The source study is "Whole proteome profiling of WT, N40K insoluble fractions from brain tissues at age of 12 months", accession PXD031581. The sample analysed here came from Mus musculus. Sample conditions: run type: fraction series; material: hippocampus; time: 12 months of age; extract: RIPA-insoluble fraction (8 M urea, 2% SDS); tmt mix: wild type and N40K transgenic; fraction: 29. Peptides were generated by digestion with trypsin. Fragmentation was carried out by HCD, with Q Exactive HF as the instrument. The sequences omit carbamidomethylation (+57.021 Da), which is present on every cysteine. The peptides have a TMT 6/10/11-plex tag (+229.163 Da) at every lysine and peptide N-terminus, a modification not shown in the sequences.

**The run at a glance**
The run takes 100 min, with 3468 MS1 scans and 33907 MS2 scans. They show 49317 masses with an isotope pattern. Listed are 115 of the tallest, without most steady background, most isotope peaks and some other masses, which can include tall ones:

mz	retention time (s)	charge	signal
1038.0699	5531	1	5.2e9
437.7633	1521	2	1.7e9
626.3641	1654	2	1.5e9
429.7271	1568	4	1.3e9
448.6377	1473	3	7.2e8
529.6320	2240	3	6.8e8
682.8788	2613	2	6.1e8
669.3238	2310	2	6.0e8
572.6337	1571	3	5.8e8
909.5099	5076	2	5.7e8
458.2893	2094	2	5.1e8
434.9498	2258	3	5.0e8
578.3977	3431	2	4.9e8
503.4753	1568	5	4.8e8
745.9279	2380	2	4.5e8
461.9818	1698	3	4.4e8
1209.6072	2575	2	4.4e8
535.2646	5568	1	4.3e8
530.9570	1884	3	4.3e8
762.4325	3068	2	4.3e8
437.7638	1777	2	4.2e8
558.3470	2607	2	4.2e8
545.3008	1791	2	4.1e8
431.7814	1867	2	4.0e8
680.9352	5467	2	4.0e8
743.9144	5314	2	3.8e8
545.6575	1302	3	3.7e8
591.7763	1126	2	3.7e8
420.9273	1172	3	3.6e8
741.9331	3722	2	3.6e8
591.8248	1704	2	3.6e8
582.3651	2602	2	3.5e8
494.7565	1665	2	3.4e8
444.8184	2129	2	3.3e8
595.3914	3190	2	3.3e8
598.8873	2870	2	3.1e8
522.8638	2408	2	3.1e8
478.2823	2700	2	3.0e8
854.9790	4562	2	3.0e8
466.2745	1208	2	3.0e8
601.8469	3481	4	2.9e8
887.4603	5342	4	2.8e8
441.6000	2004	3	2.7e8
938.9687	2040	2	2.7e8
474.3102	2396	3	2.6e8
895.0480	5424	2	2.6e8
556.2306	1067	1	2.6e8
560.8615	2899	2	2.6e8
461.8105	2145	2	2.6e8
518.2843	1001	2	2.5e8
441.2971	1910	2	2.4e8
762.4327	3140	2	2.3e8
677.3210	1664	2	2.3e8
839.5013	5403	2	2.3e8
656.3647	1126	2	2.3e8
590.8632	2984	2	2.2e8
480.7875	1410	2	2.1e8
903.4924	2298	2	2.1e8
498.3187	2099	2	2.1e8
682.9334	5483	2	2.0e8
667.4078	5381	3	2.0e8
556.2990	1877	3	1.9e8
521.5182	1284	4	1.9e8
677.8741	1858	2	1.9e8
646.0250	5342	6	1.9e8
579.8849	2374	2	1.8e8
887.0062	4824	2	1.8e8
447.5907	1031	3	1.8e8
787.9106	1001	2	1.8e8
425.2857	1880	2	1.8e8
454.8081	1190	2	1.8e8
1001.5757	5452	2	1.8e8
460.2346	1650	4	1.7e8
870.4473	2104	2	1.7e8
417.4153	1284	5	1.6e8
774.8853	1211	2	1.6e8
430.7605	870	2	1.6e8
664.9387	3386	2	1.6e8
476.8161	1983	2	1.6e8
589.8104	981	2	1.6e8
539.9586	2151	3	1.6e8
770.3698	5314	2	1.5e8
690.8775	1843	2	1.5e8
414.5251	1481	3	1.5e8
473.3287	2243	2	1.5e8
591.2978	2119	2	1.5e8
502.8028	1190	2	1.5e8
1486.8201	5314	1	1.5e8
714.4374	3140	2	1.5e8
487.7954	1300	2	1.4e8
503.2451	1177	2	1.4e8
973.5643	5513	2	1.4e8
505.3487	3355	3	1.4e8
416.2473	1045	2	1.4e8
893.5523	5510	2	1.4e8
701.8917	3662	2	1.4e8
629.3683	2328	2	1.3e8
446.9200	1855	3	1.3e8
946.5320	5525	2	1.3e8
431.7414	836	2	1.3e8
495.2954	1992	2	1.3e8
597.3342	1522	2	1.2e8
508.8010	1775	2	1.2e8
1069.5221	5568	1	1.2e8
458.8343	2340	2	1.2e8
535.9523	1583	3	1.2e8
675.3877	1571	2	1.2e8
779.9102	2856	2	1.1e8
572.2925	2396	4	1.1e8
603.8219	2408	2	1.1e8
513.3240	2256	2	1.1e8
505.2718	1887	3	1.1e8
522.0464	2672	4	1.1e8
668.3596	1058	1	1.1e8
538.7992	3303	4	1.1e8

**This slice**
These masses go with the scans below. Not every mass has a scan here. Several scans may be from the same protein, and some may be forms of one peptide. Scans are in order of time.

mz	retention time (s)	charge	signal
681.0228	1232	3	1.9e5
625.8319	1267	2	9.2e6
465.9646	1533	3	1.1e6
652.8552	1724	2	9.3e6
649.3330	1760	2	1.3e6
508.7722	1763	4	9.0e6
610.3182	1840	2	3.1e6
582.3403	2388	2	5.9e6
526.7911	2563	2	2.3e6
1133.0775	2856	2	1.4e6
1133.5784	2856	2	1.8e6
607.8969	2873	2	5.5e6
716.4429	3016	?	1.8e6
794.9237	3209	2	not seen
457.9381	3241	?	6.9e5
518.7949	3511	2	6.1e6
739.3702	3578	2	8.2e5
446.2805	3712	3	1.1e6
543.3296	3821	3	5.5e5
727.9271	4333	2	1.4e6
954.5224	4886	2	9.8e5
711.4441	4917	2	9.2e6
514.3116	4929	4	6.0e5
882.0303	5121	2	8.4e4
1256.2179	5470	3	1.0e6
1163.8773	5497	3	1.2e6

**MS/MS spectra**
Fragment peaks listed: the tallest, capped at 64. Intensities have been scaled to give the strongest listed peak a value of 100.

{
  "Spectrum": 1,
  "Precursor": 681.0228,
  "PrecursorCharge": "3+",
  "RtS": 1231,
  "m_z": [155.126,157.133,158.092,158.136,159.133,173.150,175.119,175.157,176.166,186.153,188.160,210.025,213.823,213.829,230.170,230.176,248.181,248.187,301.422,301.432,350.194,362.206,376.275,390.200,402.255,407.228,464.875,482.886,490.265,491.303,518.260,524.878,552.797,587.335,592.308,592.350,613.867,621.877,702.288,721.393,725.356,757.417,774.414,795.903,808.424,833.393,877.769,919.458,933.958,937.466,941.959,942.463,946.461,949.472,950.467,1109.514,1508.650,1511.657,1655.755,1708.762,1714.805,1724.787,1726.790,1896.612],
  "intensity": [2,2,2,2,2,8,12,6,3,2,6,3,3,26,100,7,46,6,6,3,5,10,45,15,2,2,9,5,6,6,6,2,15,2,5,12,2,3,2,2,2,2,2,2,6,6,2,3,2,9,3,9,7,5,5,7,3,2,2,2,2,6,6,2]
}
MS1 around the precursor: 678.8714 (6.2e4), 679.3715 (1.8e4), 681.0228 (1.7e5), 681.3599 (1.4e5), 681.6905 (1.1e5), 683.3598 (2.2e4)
Suggested sequence: CQGKGDESETDK
How sure: very high, 99%
Explained peaks: 230.170 [whole tag], 362.206 [a1], 376.275 [y1], 390.200 [b1], 490.265 [a2], 491.303 [y2], 518.260 [b2], 552.797 [b6²⁺], 587.335 [internal-GKGD], 592.350 [y3], 721.393 [y4], 725.356 [b9²⁺], 808.424 [y5], 833.393 [b11²⁺], 919.458 [y6-H2O], 937.466 [y6], 1109.514 [y8]

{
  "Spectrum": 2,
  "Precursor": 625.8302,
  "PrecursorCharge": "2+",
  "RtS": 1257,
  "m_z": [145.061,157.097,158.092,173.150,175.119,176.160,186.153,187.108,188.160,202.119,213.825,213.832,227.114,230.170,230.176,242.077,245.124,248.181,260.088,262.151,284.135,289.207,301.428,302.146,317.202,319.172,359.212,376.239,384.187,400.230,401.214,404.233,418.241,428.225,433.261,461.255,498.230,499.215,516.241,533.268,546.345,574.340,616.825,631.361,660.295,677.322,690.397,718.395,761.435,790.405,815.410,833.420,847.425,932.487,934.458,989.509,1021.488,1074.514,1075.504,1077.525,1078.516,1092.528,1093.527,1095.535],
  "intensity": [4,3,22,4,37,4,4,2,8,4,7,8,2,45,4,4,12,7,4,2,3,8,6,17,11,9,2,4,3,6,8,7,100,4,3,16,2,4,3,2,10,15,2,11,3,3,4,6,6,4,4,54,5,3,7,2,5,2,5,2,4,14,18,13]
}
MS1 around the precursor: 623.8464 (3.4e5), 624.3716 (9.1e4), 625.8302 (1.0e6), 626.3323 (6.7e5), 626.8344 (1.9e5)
Suggested sequence: SSGLGSDVGSR
How sure: very high, 99%
Explained peaks: 145.061 [internal-SG], 157.097 [internal-VG], 158.092 [y1-NH3], 175.119 [y1], 230.170 [whole tag], 242.077 [internal-GSD-H2O], 245.124 [y2-NH3], 260.088 [internal-GSD], 262.151 [y2], 289.207 [a1], 302.146 [y3-NH3], 317.202 [b1], 319.172 [y3], 376.239 [a2], 400.230 [y4-H2O], 401.214 [y4-NH3], 404.233 [b2], 418.241 [y4], 433.261 [a3], 461.255 [b3], 516.241 [y5-NH3], 533.268 [y5], 546.345 [a4], 574.340 [b4], 616.825 [prec-H2O²⁺], 631.361 [b5], 660.295 [y7-NH3], 677.322 [y7], 690.397 [a6], 718.395 [b6], 790.405 [y8], 815.410 [b7-H2O], 833.420 [b7], 847.425 [y9], 932.487 [b8], 934.458 [y10], 989.509 [b9]

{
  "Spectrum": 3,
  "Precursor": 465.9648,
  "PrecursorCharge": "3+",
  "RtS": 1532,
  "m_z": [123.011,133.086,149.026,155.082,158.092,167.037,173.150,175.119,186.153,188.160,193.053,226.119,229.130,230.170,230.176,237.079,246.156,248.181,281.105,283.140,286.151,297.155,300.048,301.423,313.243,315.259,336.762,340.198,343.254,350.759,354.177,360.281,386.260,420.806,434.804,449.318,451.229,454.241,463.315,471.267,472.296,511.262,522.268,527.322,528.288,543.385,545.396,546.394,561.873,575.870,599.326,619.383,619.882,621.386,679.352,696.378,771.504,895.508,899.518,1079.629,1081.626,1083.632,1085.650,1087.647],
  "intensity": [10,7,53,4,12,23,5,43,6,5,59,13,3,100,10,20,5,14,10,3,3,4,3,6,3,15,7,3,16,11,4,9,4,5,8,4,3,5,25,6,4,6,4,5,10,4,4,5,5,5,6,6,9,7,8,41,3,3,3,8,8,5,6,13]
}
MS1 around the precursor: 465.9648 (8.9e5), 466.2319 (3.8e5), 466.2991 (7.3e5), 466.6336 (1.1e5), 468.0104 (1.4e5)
Suggested sequence: LKPAGPQAR
How sure: very high, 99%
Explained peaks: 158.092 [y1-NH3], 175.119 [y1], 226.119 [internal-PAG], 229.130 [y2-NH3], 230.170 [whole tag], 246.156 [y2], 283.140 [internal-GPQ], 297.155 [internal-PQA], 315.259 [a1], 343.254 [b1], 350.759 [b2²⁺], 354.177 [internal-AGPQ], 434.804 [b4²⁺], 451.229 [internal-PAGPQ], 454.241 [y4-NH3], 463.315 [b5²⁺], 471.267 [y4], 511.262 [y5-NH3], 522.268 [internal-PAGPQA], 527.322 [y8²⁺], 528.288 [y5], 575.870 [b7²⁺], 599.326 [y6], 679.352 [y7-NH3], 696.378 [y7]

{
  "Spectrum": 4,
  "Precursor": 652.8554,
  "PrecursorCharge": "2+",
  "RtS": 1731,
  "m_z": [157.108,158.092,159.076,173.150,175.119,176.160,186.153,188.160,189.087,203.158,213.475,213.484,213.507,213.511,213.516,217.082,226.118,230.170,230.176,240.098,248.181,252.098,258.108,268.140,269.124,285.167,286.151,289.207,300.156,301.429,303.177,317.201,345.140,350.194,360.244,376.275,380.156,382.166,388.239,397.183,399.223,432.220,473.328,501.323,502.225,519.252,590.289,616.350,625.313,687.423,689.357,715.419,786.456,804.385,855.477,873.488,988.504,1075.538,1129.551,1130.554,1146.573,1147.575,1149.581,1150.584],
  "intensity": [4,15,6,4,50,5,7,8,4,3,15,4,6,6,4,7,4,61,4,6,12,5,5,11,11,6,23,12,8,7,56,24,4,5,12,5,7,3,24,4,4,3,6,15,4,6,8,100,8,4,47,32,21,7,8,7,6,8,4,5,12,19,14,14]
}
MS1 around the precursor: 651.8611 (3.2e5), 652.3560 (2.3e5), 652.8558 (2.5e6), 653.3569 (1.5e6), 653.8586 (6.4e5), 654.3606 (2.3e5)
Suggested sequence: SALDVASEQR
How sure: very high, 99%
Explained peaks: 157.108 [y1-H2O], 158.092 [y1-NH3], 159.076 [internal-AS], 175.119 [y1], 189.087 [internal-SE-CO], 217.082 [internal-SE], 230.170 [whole tag], 240.098 [internal-EQ-H2O], 258.108 [internal-EQ], 285.167 [y2-H2O], 286.151 [y2-NH3], 289.207 [a1], 300.156 [internal-ALD], 303.177 [y2], 317.201 [b1], 345.140 [internal-SEQ], 360.244 [a2], 388.239 [b2], 399.223 [internal-ALDV], 432.220 [y3], 473.328 [a3], 501.323 [b3], 502.225 [y4-NH3], 519.252 [y4], 590.289 [y5], 616.350 [b4], 687.423 [a5], 689.357 [y6], 715.419 [b5], 786.456 [b6], 804.385 [y7], 855.477 [b7-H2O], 873.488 [b7], 988.504 [y9]

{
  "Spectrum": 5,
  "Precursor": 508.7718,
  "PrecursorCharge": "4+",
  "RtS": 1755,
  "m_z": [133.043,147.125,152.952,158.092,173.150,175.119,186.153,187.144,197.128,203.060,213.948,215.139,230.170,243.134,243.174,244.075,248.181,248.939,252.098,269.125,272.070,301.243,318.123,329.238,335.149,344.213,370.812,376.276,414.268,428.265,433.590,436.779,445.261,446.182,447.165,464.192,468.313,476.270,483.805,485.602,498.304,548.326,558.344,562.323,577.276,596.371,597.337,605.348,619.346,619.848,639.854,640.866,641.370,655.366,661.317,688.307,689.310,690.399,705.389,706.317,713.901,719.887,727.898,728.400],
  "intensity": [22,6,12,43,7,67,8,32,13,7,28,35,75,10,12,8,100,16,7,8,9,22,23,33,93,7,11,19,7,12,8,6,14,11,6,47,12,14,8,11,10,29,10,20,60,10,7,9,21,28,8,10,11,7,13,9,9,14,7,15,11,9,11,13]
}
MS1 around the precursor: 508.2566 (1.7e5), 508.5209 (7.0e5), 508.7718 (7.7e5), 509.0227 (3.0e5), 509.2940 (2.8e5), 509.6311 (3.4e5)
Suggested sequence: VRQLERENAELECR via the M+1 peak
How sure: high, 85%
Runners-up: VRQLEQENTQLECR - very low, 5%
The evidence is split between these peptides.
Explained peaks (best match): 133.043 [immonium C(cam)], 158.092 [y1-NH3], 175.119 [y1], 215.139 [internal-LE-CO], 230.170 [whole tag], 243.134 [internal-LE], 243.174 [b2²⁺], 301.243 [a1], 318.123 [y2-NH3], 329.238 [b1], 335.149 [y2], 428.265 [b5²⁺], 446.182 [y3-H2O], 447.165 [y3-NH3], 464.192 [y3], 468.313 [b2-NH3], 485.602 [b10³⁺], 562.323 [b7-NH3²⁺], 577.276 [y4], 596.371 [b3-NH3], 619.346 [b8-NH3²⁺], 619.848 [b8-NH3²⁺ M+1], 688.307 [y5-H2O], 689.310 [y5-H2O M+1], 706.317 [y5], 727.898 [b10²⁺], 728.400 [b10²⁺ M+1]

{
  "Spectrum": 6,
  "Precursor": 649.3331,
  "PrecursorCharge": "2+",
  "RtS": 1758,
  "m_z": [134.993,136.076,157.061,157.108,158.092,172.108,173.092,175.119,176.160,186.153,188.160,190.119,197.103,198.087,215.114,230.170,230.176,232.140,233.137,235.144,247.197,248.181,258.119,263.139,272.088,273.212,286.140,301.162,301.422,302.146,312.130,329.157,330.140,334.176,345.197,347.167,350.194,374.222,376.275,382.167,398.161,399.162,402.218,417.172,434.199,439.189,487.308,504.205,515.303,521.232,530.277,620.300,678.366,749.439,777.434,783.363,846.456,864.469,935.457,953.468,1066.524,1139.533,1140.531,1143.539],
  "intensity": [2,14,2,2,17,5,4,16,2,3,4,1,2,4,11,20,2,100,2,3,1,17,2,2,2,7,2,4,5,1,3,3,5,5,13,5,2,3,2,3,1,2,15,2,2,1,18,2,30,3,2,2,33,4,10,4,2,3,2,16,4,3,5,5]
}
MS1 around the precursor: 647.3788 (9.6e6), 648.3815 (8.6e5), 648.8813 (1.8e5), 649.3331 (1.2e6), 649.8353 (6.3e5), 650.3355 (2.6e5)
Suggested sequence: DGLYVSSN(deam)GR
How sure: very high, 99%
Explained peaks: 136.076 [immonium Y], 157.108 [y1-H2O], 158.092 [y1-NH3], 175.119 [y1], 215.114 [y2-NH3], 230.170 [whole tag], 232.140 [y2], 235.144 [internal-YV-CO], 263.139 [internal-YV], 329.157 [y3-H2O], 330.140 [y3-NH3], 334.176 [internal-GLY], 345.197 [b1], 347.167 [y3], 374.222 [a2], 402.218 [b2], 417.172 [y4-NH3], 434.199 [y4], 487.308 [a3], 504.205 [y5-NH3], 515.303 [b3], 521.232 [y5], 620.300 [y6], 678.366 [b4], 749.439 [a5], 777.434 [b5], 783.363 [y7], 846.456 [b6-H2O], 864.469 [b6], 935.457 [y9-H2O], 953.468 [y9], 1066.524 [b8]

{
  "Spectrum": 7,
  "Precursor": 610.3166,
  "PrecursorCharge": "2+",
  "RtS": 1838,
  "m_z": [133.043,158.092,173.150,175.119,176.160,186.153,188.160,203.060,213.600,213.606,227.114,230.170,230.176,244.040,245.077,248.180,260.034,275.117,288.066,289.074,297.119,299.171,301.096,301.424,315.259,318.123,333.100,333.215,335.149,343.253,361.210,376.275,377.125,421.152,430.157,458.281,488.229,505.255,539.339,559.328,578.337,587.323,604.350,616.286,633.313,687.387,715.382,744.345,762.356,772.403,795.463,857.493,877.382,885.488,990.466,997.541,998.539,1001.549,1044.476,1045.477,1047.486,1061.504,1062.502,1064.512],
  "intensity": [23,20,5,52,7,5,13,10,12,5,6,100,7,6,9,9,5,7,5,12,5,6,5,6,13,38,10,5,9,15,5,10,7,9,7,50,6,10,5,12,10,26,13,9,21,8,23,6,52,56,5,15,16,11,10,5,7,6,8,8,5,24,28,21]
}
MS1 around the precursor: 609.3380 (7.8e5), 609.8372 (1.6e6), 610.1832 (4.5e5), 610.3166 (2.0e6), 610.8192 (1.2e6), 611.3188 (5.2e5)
Suggested sequence: LDEQGLCR
How sure: very high, 99%
Explained peaks: 133.043 [immonium C(cam)], 158.092 [y1-NH3], 175.119 [y1], 230.170 [whole tag], 245.077 [internal-DE], 299.171 [internal-QGL], 315.259 [a1], 318.123 [y2-NH3], 335.149 [y2], 343.253 [b1], 430.157 [internal-DEQG], 458.281 [b2], 488.229 [y4-NH3], 505.255 [y4], 559.328 [a3], 587.323 [b3], 616.286 [y5-NH3], 633.313 [y5], 687.387 [a4], 715.382 [b4], 744.345 [y6-H2O], 762.356 [y6], 772.403 [b5], 857.493 [a6], 877.382 [y7], 885.488 [b6]

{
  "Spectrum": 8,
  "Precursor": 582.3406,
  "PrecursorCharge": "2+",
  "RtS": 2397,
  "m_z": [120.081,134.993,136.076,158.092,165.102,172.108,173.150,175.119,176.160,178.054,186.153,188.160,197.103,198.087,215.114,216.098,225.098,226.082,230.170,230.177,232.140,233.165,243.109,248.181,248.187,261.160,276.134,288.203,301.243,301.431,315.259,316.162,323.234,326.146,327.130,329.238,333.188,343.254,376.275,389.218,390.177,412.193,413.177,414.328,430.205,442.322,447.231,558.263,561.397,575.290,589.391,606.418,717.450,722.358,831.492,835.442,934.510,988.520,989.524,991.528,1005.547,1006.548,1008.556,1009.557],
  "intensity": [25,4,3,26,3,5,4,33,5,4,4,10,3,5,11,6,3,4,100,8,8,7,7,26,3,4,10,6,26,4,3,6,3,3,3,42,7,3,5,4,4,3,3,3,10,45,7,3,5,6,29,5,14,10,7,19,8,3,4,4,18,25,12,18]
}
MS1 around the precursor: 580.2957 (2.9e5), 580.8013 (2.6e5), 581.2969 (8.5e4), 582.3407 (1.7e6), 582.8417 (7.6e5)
Suggested sequence: VLFQNTGR
How sure: very high, 99%
Explained peaks: 120.081 [immonium F], 158.092 [y1-NH3], 175.119 [y1], 198.087 [internal-NT-H2O], 215.114 [y2-NH3], 216.098 [internal-NT], 230.170 [whole tag], 232.140 [y2], 233.165 [internal-LF-CO], 243.109 [internal-QN], 261.160 [internal-LF], 276.134 [internal-FQ], 301.243 [a1], 316.162 [y3-NH3], 329.238 [b1], 333.188 [y3], 389.218 [internal-LFQ], 390.177 [internal-FQN], 414.328 [a2], 430.205 [y4-NH3], 442.322 [b2], 447.231 [y4], 558.263 [y5-NH3], 561.397 [a3], 575.290 [y5], 589.391 [b3], 717.450 [b4], 722.358 [y6], 831.492 [b5], 835.442 [y7]

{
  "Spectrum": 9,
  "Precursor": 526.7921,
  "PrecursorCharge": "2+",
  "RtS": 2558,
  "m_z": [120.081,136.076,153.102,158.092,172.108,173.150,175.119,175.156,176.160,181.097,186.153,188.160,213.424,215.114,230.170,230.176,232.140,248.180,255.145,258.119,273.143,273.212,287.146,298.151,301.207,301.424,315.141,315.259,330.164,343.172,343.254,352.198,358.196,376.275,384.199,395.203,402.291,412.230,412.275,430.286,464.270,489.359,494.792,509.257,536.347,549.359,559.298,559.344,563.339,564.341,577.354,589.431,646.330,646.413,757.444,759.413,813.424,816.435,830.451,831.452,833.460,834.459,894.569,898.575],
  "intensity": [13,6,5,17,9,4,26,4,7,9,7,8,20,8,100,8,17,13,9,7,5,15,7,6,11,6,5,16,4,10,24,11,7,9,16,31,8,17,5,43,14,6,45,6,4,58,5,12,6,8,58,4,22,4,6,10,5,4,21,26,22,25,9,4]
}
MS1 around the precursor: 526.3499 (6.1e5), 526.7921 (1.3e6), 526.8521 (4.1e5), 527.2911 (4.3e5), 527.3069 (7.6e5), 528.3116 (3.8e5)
Suggested sequence: LSFPM(ox)GR
How sure: high, 95%
Explained peaks: 120.081 [immonium F], 158.092 [y1-NH3], 175.119 [y1], 215.114 [y2-NH3], 230.170 [whole tag], 232.140 [y2], 315.259 [a1], 343.254 [b1], 402.291 [a2], 412.230 [y4-CH4SO], 412.275 [b2-H2O], 430.286 [b2], 494.792 [prec-CH4SO²⁺], 549.359 [a3], 559.298 [y5-CH4SO], 559.344 [b3-H2O], 577.354 [b3], 646.330 [y6-CH4SO], 757.444 [b5-CH4SO]

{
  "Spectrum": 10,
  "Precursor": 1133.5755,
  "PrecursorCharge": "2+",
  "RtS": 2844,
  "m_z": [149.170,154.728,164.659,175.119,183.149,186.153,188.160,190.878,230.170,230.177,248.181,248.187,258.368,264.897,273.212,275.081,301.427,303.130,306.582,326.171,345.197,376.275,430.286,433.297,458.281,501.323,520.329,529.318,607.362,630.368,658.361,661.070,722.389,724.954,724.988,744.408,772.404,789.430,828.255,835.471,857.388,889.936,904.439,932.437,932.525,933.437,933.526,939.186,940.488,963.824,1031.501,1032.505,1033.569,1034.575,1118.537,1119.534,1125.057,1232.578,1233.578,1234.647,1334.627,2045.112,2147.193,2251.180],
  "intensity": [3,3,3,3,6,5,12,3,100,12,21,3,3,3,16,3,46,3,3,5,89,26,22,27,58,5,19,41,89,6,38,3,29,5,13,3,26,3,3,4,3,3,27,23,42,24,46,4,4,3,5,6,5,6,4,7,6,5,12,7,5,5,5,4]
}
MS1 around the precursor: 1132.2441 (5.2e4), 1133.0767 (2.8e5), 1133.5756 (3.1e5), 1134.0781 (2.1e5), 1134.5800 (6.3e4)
Suggested sequence: DLAENCVSNTPIDSSGK via the M+1 peak
How sure: very high, 99%
Explained peaks: 230.170 [whole tag], 275.081 [internal-NC], 303.130 [internal-SNT], 326.171 [internal-PID], 345.197 [b1], 376.275 [y1], 430.286 [a2], 433.297 [y2], 458.281 [b2], 501.323 [a3], 520.329 [y3], 529.318 [b3], 607.362 [y4], 630.368 [a4], 658.361 [b4], 722.389 [y5], 744.408 [a5], 772.404 [b5], 835.471 [y6], 904.439 [y15²⁺], 932.437 [b6], 932.525 [y7], 933.437 [b6 M+1], 933.526 [y7 M+1], 1031.501 [b7], 1032.505 [b7 M+1], 1033.569 [y8], 1034.575 [y8 M+1], 1118.537 [b8], 1119.534 [b8 M+1], 1232.578 [b9], 1233.578 [b9 M+1], 1234.647 [y10]

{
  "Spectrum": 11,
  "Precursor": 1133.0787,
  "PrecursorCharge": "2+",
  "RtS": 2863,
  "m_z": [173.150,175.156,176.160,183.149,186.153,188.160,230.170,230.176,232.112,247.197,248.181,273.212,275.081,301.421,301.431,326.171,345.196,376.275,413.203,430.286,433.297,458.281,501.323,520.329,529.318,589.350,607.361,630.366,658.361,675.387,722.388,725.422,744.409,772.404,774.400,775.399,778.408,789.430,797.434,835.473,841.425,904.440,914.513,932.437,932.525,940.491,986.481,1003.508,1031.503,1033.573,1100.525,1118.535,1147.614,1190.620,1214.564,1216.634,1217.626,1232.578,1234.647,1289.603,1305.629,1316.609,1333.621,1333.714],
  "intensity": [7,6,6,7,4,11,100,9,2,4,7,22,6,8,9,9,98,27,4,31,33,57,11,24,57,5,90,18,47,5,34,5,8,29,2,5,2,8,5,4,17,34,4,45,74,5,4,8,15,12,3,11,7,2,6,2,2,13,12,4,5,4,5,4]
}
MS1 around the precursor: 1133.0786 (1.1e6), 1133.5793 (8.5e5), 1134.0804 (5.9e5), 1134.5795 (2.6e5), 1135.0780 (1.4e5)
Suggested sequence: DLAENCVSNTPIDSSGK
How sure: very high, 99%
Explained peaks: 230.170 [whole tag], 275.081 [internal-NC], 326.171 [internal-PID], 345.196 [b1], 376.275 [y1], 413.203 [internal-PIDS], 430.286 [a2], 433.297 [y2], 458.281 [b2], 501.323 [a3], 520.329 [y3], 529.318 [b3], 589.350 [y4-H2O], 607.361 [y4], 630.366 [a4], 658.361 [b4], 722.388 [y5], 744.409 [a5], 772.404 [b5], 835.473 [y6], 904.440 [y15²⁺], 914.513 [y7-H2O], 932.437 [b6], 932.525 [y7], 1003.508 [a7], 1031.503 [b7], 1033.573 [y8], 1100.525 [b8-H2O], 1118.535 [b8], 1147.614 [y9], 1214.564 [b9-H2O], 1216.634 [y10-H2O], 1217.626 [y10-NH3], 1232.578 [b9], 1234.647 [y10], 1305.629 [a10], 1316.609 [b10-NH3], 1333.621 [b10], 1333.714 [y11]

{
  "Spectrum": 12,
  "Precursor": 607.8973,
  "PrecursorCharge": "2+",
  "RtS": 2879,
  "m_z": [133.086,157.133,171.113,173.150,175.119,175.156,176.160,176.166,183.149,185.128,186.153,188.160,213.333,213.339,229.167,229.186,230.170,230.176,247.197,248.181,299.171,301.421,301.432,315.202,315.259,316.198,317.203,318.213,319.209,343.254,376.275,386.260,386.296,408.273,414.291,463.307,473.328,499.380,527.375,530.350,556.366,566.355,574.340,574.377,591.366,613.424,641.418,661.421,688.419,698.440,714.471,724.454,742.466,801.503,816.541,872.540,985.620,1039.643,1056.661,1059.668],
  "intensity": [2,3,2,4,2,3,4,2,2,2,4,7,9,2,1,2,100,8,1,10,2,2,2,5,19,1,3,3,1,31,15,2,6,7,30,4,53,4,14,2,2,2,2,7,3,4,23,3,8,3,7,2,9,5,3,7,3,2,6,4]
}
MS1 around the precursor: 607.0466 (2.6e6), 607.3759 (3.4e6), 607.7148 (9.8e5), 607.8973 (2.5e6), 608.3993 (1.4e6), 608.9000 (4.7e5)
Suggested sequence: LALNTPK
How sure: very high, 99%
Explained peaks: 157.133 [internal-AL-CO], 185.128 [internal-AL], 230.170 [whole tag], 299.171 [internal-ALN], 315.259 [a1], 343.254 [b1], 376.275 [y1], 386.296 [a2], 414.291 [b2], 473.328 [y2], 499.380 [a3], 527.375 [b3], 556.366 [y3-H2O], 574.377 [y3], 613.424 [a4], 641.418 [b4], 688.419 [y4], 714.471 [a5], 724.454 [b5-H2O], 742.466 [b5], 801.503 [y5], 872.540 [y6]

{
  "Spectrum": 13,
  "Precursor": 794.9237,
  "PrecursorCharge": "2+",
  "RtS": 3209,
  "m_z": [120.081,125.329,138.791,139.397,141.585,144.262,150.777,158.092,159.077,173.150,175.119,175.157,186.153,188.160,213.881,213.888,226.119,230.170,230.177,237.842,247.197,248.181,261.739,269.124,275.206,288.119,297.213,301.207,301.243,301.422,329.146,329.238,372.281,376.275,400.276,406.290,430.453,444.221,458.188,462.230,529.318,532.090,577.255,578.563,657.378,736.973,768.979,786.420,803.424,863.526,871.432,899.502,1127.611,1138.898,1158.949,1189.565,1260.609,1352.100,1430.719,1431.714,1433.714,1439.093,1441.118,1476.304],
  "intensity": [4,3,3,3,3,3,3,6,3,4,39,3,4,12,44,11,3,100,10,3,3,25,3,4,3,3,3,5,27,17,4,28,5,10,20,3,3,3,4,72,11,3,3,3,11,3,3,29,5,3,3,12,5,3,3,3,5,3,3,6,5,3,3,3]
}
Suggested sequence: VAEQELLDASER
How sure: very high, 99%
Explained peaks: 158.092 [y1-NH3], 159.077 [internal-AS], 175.119 [y1], 230.170 [whole tag], 288.119 [internal-ASE], 301.243 [a1], 329.146 [internal-AEQ], 329.238 [b1], 372.281 [a2], 400.276 [b2], 444.221 [y4-H2O], 458.188 [internal-AEQE], 462.230 [y4], 529.318 [b3], 577.255 [y5], 657.378 [b4], 786.420 [b5], 803.424 [y7], 899.502 [b6], 1127.611 [b8], 1189.565 [y10], 1260.609 [y11]

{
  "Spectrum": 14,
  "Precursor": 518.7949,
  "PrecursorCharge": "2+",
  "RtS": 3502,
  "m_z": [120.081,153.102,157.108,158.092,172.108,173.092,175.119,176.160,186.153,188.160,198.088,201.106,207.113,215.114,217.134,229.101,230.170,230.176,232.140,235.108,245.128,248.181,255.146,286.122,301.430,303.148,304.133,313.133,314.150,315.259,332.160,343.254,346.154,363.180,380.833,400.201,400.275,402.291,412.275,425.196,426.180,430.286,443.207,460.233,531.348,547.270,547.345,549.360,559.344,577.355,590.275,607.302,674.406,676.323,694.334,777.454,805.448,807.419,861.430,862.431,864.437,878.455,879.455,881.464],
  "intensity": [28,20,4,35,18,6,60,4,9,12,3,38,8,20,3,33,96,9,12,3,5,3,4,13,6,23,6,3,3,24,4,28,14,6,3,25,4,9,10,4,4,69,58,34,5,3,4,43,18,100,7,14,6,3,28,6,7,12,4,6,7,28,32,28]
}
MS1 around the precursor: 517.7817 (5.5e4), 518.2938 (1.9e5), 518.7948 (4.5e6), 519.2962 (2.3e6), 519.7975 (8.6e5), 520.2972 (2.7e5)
Relative to scan 9, the neutral mass is about 15.99 Da lighter. The peaks in common include that scan's b1, b2, b3, y1 and y2.
Suggested sequence: LSFPMGR
How sure: very high, 99%
Explained peaks: 120.081 [immonium F], 157.108 [y1-H2O], 158.092 [y1-NH3], 175.119 [y1], 201.106 [internal-PM-CO], 207.113 [internal-SF-CO], 215.114 [y2-NH3], 217.134 [internal-FP-CO], 229.101 [internal-PM], 230.170 [whole tag], 232.140 [y2], 235.108 [internal-SF], 245.128 [internal-FP], 286.122 [internal-PMG], 314.150 [internal-SFP-H2O], 315.259 [a1], 332.160 [internal-SFP], 343.254 [b1], 346.154 [y3-NH3], 363.180 [y3], 402.291 [a2], 412.275 [b2-H2O], 430.286 [b2], 443.207 [y4-NH3], 460.233 [y4], 549.360 [a3], 559.344 [b3-H2O], 577.355 [b3], 590.275 [y5-NH3], 607.302 [y5], 674.406 [b4], 676.323 [y6-H2O], 694.334 [y6], 777.454 [a5], 805.448 [b5]

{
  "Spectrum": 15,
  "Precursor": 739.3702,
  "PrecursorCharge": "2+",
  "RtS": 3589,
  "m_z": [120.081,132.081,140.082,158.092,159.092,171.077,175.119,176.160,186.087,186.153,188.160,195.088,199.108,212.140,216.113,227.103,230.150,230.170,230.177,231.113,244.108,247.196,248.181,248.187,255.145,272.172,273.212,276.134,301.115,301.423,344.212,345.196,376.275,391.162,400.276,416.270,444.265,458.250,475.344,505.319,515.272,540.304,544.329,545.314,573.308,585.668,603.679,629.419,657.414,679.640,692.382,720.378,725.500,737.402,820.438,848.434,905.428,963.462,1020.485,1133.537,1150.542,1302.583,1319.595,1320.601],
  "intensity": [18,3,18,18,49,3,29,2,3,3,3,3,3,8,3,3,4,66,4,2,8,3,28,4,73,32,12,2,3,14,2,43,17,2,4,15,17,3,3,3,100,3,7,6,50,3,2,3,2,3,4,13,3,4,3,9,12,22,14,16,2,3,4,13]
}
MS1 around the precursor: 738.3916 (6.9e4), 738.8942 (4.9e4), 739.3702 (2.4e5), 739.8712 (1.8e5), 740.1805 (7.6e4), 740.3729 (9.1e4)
Suggested sequence: DVEFQDGWPR
How sure: very high, 99%
Explained peaks: 120.081 [immonium F], 158.092 [y1-NH3], 159.092 [immonium W], 175.119 [y1], 216.113 [internal-GW-CO], 230.170 [whole tag], 244.108 [internal-GW], 255.145 [y2-NH3], 272.172 [y2], 276.134 [internal-FQ], 301.115 [internal-QDG], 345.196 [b1], 391.162 [internal-FQD], 416.270 [a2], 444.265 [b2], 458.250 [y3], 515.272 [y4], 545.314 [a3], 573.308 [b3], 692.382 [a4], 720.378 [b4], 820.438 [a5], 848.434 [b5], 905.428 [y7], 963.462 [b6], 1020.485 [b7], 1133.537 [y9]

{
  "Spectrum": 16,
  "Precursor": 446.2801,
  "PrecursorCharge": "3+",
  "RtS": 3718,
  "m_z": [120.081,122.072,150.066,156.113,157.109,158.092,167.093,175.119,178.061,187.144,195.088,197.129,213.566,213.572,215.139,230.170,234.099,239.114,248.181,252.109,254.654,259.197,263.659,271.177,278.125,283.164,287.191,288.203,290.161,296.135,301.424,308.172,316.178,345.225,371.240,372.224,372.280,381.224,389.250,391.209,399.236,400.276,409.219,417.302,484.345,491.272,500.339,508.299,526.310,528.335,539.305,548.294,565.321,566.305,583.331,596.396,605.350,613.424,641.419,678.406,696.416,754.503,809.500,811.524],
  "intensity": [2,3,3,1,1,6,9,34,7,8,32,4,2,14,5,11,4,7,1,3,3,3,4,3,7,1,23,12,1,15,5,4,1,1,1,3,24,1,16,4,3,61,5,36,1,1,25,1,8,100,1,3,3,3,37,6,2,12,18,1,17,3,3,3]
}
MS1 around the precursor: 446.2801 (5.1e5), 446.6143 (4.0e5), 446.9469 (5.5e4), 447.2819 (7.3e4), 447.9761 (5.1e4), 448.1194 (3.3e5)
Suggested sequence: GLQILGHTLR
How sure: very high, 99%
Explained peaks: 157.109 [y1-H2O], 158.092 [y1-NH3], 167.093 [internal-GH-CO], 175.119 [y1], 187.144 [internal-TL-CO], 195.088 [internal-GH], 197.129 [internal-TL-H2O], 215.139 [internal-TL], 230.170 [whole tag], 239.114 [internal-HT], 254.654 [y4-H2O²⁺], 259.197 [a1], 263.659 [y4²⁺], 271.177 [y2-NH3], 278.125 [internal-GHT-H2O], 283.164 [y5-H2O²⁺], 287.191 [b1], 288.203 [y2], 296.135 [internal-GHT], 308.172 [internal-LGH], 371.240 [y3-H2O], 372.224 [y3-NH3], 372.280 [a2], 389.250 [y3], 400.276 [b2], 409.219 [internal-LGHT], 500.339 [a3], 508.299 [y4-H2O], 526.310 [y4], 528.335 [b3], 565.321 [y5-H2O], 566.305 [y5-NH3], 583.331 [y5], 613.424 [a4], 641.419 [b4], 678.406 [y6-H2O], 696.416 [y6], 754.503 [b5], 809.500 [y7], 811.524 [b6]

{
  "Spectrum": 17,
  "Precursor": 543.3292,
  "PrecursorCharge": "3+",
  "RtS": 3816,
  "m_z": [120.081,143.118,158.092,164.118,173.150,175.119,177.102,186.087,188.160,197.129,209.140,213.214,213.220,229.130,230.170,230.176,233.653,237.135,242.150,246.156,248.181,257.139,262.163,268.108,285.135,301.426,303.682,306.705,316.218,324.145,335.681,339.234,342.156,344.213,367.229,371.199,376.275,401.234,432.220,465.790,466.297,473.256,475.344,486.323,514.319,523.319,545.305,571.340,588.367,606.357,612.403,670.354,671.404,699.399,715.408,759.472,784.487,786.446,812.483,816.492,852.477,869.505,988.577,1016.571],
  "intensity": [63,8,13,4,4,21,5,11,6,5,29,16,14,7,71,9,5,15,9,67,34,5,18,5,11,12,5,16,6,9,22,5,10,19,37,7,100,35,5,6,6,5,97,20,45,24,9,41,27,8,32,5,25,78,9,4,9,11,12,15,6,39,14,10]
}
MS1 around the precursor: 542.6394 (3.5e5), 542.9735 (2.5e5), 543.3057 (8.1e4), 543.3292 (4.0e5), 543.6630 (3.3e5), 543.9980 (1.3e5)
Suggested sequence: NGLGQLGFHVK
How sure: very high, 99%
Explained peaks: 120.081 [immonium F], 158.092 [internal-GQ-CO], 186.087 [internal-GQ], 209.140 [internal-HV-CO], 230.170 [whole tag], 237.135 [internal-HV], 242.150 [internal-QL], 257.139 [internal-FH-CO], 285.135 [internal-FH], 306.705 [y3²⁺], 316.218 [a1], 342.156 [internal-GFH], 344.213 [b1], 376.275 [y1], 401.234 [b2], 475.344 [y2], 486.323 [a3], 514.319 [b3], 571.340 [b4], 612.403 [y3], 671.404 [a5], 699.399 [b5], 759.472 [y4], 784.487 [a6], 812.483 [b6], 816.492 [y5], 852.477 [b7-NH3], 869.505 [b7], 988.577 [a8], 1016.571 [b8]
Further peaks fit a co-eluting peptide: HVGM(ox)AVAGLLADAR (3+), giving 175.119 [y1], 246.156 [y2], 432.220 [y4], 466.297 [b2], 523.319 [b3], 545.305 [y5], 670.354 [b4], 715.408 [y7], 786.446 [y8]

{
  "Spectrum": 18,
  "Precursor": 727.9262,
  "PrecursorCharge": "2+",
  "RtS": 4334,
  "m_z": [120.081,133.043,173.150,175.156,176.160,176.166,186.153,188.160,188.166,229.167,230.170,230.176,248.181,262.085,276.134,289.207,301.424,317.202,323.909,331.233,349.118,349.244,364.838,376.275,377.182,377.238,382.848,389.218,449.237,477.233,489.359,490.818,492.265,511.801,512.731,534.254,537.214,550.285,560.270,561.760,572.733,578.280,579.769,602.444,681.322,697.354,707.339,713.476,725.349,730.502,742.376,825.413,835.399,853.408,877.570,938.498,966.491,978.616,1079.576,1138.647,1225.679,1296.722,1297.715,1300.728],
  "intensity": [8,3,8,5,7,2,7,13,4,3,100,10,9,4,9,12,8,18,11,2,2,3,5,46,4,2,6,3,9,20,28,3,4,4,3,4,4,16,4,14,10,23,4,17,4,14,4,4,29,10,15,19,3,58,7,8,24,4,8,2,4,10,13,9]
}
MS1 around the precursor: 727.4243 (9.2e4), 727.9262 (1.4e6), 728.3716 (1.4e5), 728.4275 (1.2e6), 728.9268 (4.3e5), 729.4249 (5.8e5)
Suggested sequence: SCTFQLLK
How sure: very high, 99%
Explained peaks: 120.081 [immonium F], 133.043 [immonium C(cam)], 230.170 [whole tag], 262.085 [internal-CT], 276.134 [internal-FQ], 289.207 [a1], 317.202 [b1], 376.275 [y1], 377.182 [internal-TFQ], 389.218 [internal-FQL], 449.237 [a2], 477.233 [b2], 489.359 [y2], 537.214 [internal-CTFQ], 550.285 [a3], 560.270 [b3-H2O], 578.280 [b3], 602.444 [y3], 697.354 [a4], 707.339 [b4-H2O], 713.476 [y4-NH3], 725.349 [b4], 730.502 [y4], 825.413 [a5], 835.399 [b5-H2O], 853.408 [b5], 877.570 [y5], 938.498 [a6], 966.491 [b6], 978.616 [y6], 1079.576 [b7], 1138.647 [y7]

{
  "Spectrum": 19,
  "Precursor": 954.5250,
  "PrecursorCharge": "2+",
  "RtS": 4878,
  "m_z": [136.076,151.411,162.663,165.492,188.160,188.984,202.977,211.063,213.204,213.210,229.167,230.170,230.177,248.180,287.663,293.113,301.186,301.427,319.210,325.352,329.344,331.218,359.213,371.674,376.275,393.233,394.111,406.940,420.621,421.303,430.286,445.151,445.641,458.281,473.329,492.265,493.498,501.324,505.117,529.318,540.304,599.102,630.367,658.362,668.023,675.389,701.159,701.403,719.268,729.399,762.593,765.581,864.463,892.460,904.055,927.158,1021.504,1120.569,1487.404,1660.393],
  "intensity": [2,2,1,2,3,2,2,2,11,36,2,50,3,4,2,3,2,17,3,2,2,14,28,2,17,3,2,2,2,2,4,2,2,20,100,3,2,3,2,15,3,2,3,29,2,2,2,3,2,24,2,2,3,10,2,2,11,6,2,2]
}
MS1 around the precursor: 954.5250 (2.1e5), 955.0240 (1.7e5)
Suggested sequence: EVAEAYEVLSDPK
How sure: very high, 99%
Explained peaks: 136.076 [immonium Y], 230.170 [whole tag], 293.113 [internal-YE], 331.218 [a1], 359.213 [b1], 376.275 [y1], 430.286 [a2], 458.281 [b2], 473.329 [y2], 501.324 [a3], 529.318 [b3], 630.367 [a4], 658.362 [b4], 675.389 [y4], 701.403 [a5], 729.399 [b5], 864.463 [a6], 892.460 [b6], 1021.504 [b7], 1120.569 [b8]

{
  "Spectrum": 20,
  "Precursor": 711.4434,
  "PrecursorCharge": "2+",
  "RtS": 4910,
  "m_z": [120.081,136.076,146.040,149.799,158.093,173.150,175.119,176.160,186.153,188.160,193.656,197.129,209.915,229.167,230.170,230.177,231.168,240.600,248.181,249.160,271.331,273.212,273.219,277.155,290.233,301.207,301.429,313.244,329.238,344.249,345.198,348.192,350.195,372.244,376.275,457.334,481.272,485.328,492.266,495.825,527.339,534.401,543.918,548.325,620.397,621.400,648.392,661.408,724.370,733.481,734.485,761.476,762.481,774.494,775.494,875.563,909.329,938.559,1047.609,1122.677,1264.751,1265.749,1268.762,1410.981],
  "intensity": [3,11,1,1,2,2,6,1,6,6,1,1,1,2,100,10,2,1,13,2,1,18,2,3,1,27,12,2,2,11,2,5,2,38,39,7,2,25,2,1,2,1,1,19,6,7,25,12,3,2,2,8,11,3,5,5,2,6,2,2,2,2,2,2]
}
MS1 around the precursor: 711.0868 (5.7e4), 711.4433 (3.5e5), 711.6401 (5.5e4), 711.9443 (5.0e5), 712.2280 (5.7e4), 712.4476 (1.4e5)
Suggested sequence: AALYIIGDK
How sure: very high, 99%
Explained peaks: 136.076 [immonium Y], 230.170 [whole tag], 249.160 [internal-LY-CO], 273.212 [a1], 277.155 [internal-LY], 301.207 [b1], 344.249 [a2], 348.192 [internal-ALY], 372.244 [b2], 376.275 [y1], 457.334 [a3], 485.328 [b3], 548.325 [y3], 620.397 [a4], 648.392 [b4], 661.408 [y4], 733.481 [a5], 761.476 [b5], 774.494 [y5]

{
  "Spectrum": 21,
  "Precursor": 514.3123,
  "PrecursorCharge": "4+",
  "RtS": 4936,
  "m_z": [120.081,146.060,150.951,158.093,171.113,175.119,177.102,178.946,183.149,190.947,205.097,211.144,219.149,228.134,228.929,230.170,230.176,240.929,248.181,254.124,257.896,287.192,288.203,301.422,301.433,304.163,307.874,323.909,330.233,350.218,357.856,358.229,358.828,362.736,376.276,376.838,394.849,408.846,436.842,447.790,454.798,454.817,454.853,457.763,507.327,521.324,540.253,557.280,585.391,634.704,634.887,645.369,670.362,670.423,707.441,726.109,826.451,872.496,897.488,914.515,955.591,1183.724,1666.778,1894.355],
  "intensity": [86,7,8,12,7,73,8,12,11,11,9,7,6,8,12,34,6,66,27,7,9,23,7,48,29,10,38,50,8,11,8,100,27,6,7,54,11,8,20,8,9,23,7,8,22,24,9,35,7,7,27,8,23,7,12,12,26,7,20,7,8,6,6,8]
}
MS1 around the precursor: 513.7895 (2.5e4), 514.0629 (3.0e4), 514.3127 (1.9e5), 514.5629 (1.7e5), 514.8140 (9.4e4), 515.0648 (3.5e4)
Suggested sequence: GAPLRLGFVAGVINRER
How sure: very high, 99%
Explained peaks: 120.081 [immonium F], 158.093 [y1-NH3], 171.113 [internal-LG], 175.119 [y1], 177.102 [internal-GF-CO], 183.149 [internal-PL-CO], 205.097 [internal-GF], 211.144 [internal-PL], 228.134 [internal-IN], 230.170 [whole tag], 287.192 [b1], 304.163 [y2], 330.233 [a2], 358.229 [b2], 362.736 [b5²⁺], 447.790 [b7²⁺], 457.763 [y8²⁺], 521.324 [b8²⁺], 557.280 [y4-NH3], 634.887 [b11²⁺], 670.362 [y5-NH3], 707.441 [b5-NH3], 826.451 [y7-NH3], 897.488 [y8-NH3], 914.515 [y8]

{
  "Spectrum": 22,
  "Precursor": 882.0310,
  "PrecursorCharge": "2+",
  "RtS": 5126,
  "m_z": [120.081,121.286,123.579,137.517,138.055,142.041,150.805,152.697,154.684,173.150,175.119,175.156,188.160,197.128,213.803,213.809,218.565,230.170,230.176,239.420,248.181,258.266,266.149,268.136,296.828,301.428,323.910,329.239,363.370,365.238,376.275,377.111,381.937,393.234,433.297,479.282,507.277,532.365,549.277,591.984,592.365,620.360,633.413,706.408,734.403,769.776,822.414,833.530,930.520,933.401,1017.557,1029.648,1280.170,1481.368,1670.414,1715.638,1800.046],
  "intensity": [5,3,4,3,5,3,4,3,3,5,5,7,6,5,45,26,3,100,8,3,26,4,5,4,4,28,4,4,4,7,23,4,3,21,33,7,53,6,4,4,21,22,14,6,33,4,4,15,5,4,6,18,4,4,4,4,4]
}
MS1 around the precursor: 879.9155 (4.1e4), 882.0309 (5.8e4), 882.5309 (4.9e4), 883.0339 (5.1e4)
Suggested sequence: YNINPVSLTVGK
How sure: very high, 99%
Explained peaks: 197.128 [internal-PV], 230.170 [whole tag], 365.238 [a1], 376.275 [y1], 393.234 [b1], 433.297 [y2], 479.282 [a2], 507.277 [b2], 532.365 [y3], 592.365 [a3], 620.360 [b3], 633.413 [y4], 706.408 [a4], 734.403 [b4], 833.530 [y6], 930.520 [b6], 1017.557 [b7], 1029.648 [y8]

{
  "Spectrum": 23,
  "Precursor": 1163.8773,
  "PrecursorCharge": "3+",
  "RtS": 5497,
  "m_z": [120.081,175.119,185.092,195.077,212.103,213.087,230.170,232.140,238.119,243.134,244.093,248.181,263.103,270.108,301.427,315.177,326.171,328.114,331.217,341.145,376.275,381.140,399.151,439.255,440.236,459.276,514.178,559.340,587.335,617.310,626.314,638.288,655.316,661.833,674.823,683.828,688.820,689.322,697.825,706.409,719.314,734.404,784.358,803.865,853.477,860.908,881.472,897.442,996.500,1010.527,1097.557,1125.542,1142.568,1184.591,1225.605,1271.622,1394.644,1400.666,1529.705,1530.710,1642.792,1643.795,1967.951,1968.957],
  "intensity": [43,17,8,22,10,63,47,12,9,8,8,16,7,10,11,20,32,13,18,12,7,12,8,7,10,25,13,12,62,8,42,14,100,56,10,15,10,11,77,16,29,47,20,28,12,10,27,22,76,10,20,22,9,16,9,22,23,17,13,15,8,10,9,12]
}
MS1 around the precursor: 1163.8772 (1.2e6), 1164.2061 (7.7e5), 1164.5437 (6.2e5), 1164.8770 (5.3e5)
Suggested sequence: TQQFFDEM(ox)ADPDLLEESSSLLEPNEM(ox)GR
How sure: high, 90%
Explained peaks: 120.081 [immonium F], 175.119 [y1], 230.170 [whole tag], 232.140 [y2], 315.177 [y3-CH4SO], 326.171 [internal-PDL], 328.114 [internal-DPD], 331.217 [b1], 341.145 [internal-EPN], 399.151 [internal-ADPD], 439.255 [internal-PDLL], 459.276 [b2], 559.340 [a3], 587.335 [b3], 655.316 [y6-CH4SO], 706.409 [a4], 719.314 [y6], 734.404 [b4], 784.358 [y7-CH4SO], 853.477 [a5], 881.472 [b5], 897.442 [y8-CH4SO], 996.500 [b6], 1010.527 [y9-CH4SO], 1097.557 [y10-CH4SO], 1125.542 [b7], 1184.591 [y11-CH4SO], 1271.622 [y12-CH4SO], 1394.644 [b10-CH4SO], 1400.666 [y13-CH4SO], 1529.705 [y14-CH4SO], 1530.710 [y14-CH4SO M+1], 1642.792 [y15-CH4SO], 1643.795 [y15-CH4SO M+1], 1967.951 [y18-CH4SO], 1968.957 [y18-CH4SO M+1]

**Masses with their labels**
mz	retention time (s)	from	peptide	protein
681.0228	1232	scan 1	CQGKGDESETDK	Kcna4
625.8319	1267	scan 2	SSGLGSDVGSR	Sbf1
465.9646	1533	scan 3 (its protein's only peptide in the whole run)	LKPAGPQAR	Tp53bp2 (rests on one peptide)
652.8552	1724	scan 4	SALDVASEQR	Sbf1
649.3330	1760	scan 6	DGLYVSSN(deam)GR	Cep170b
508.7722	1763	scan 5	VRQLERENAELECR via the M+1 peak	-
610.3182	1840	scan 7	LDEQGLCR	Sipa1l3
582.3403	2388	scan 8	VLFQNTGR	Cep170b
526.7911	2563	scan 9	LSFPM(ox)GR	Synj1
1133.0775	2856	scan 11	DLAENCVSNTPIDSSGK	Sipa1l3
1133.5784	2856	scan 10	DLAENCVSNTPIDSSGK via the M+1 peak	Sipa1l3
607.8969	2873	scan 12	LALNTPK	Sipa1l3
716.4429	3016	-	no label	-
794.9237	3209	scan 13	VAEQELLDASER	Myh4
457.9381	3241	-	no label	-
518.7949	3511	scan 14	LSFPMGR	Synj1
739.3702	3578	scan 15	DVEFQDGWPR	Sipa1l3
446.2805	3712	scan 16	GLQILGHTLR	Kcna4
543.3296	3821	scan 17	NGLGQLGFHVK	Sipa1l3
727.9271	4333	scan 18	SCTFQLLK	Sbf1
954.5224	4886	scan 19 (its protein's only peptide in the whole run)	EVAEAYEVLSDPK	Dnajb4 (rests on one peptide)
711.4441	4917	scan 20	AALYIIGDK	Sbf1
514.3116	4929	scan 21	GAPLRLGFVAGVINRER	Atp6v0a1
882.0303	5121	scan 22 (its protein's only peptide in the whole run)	YNINPVSLTVGK	Aass (rests on one peptide)
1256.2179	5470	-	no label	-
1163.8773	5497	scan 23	TQQFFDEM(ox)ADPDLLEESSSLLEPNEM(ox)GR	a variant or close relative of Atp6v0a1

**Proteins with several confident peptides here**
- Scans 1 and 16: 2 peptides of Potassium voltage-gated channel subfamily A member 4 (Kcna4, Q61423). These scans cover residues 464-473 and 630-641 of its 654 residues.
- Scans 2, 4, 18 and 20: 4 peptides of Myotubularin-related protein 5 (Sbf1, Q6ZPE2). These scans cover residues 722-731, 985-992, 1287-1297 and 1324-1332 of its 1867 residues.
- Scans 6 and 8: 2 peptides of Centrosomal protein of 170 kDa protein B (Cep170b, Q80U49). These scans cover residues 824-833 and 1445-1452 of its 1574 residues.
- Scans 7, 10, 11, 12, 15 and 17: 5 peptides of Signal-induced proliferation-associated 1-like protein 3 (Sipa1l3, G3X9J0). These scans cover residues 142-151, 594-600, 608-615, 821-837 and 966-976 of its 1776 residues.
- Scans 21 and 23: 2 peptides of V-type proton ATPase 116 kDa subunit a 1 (Atp6v0a1, Q9Z1G4) or of its close relatives.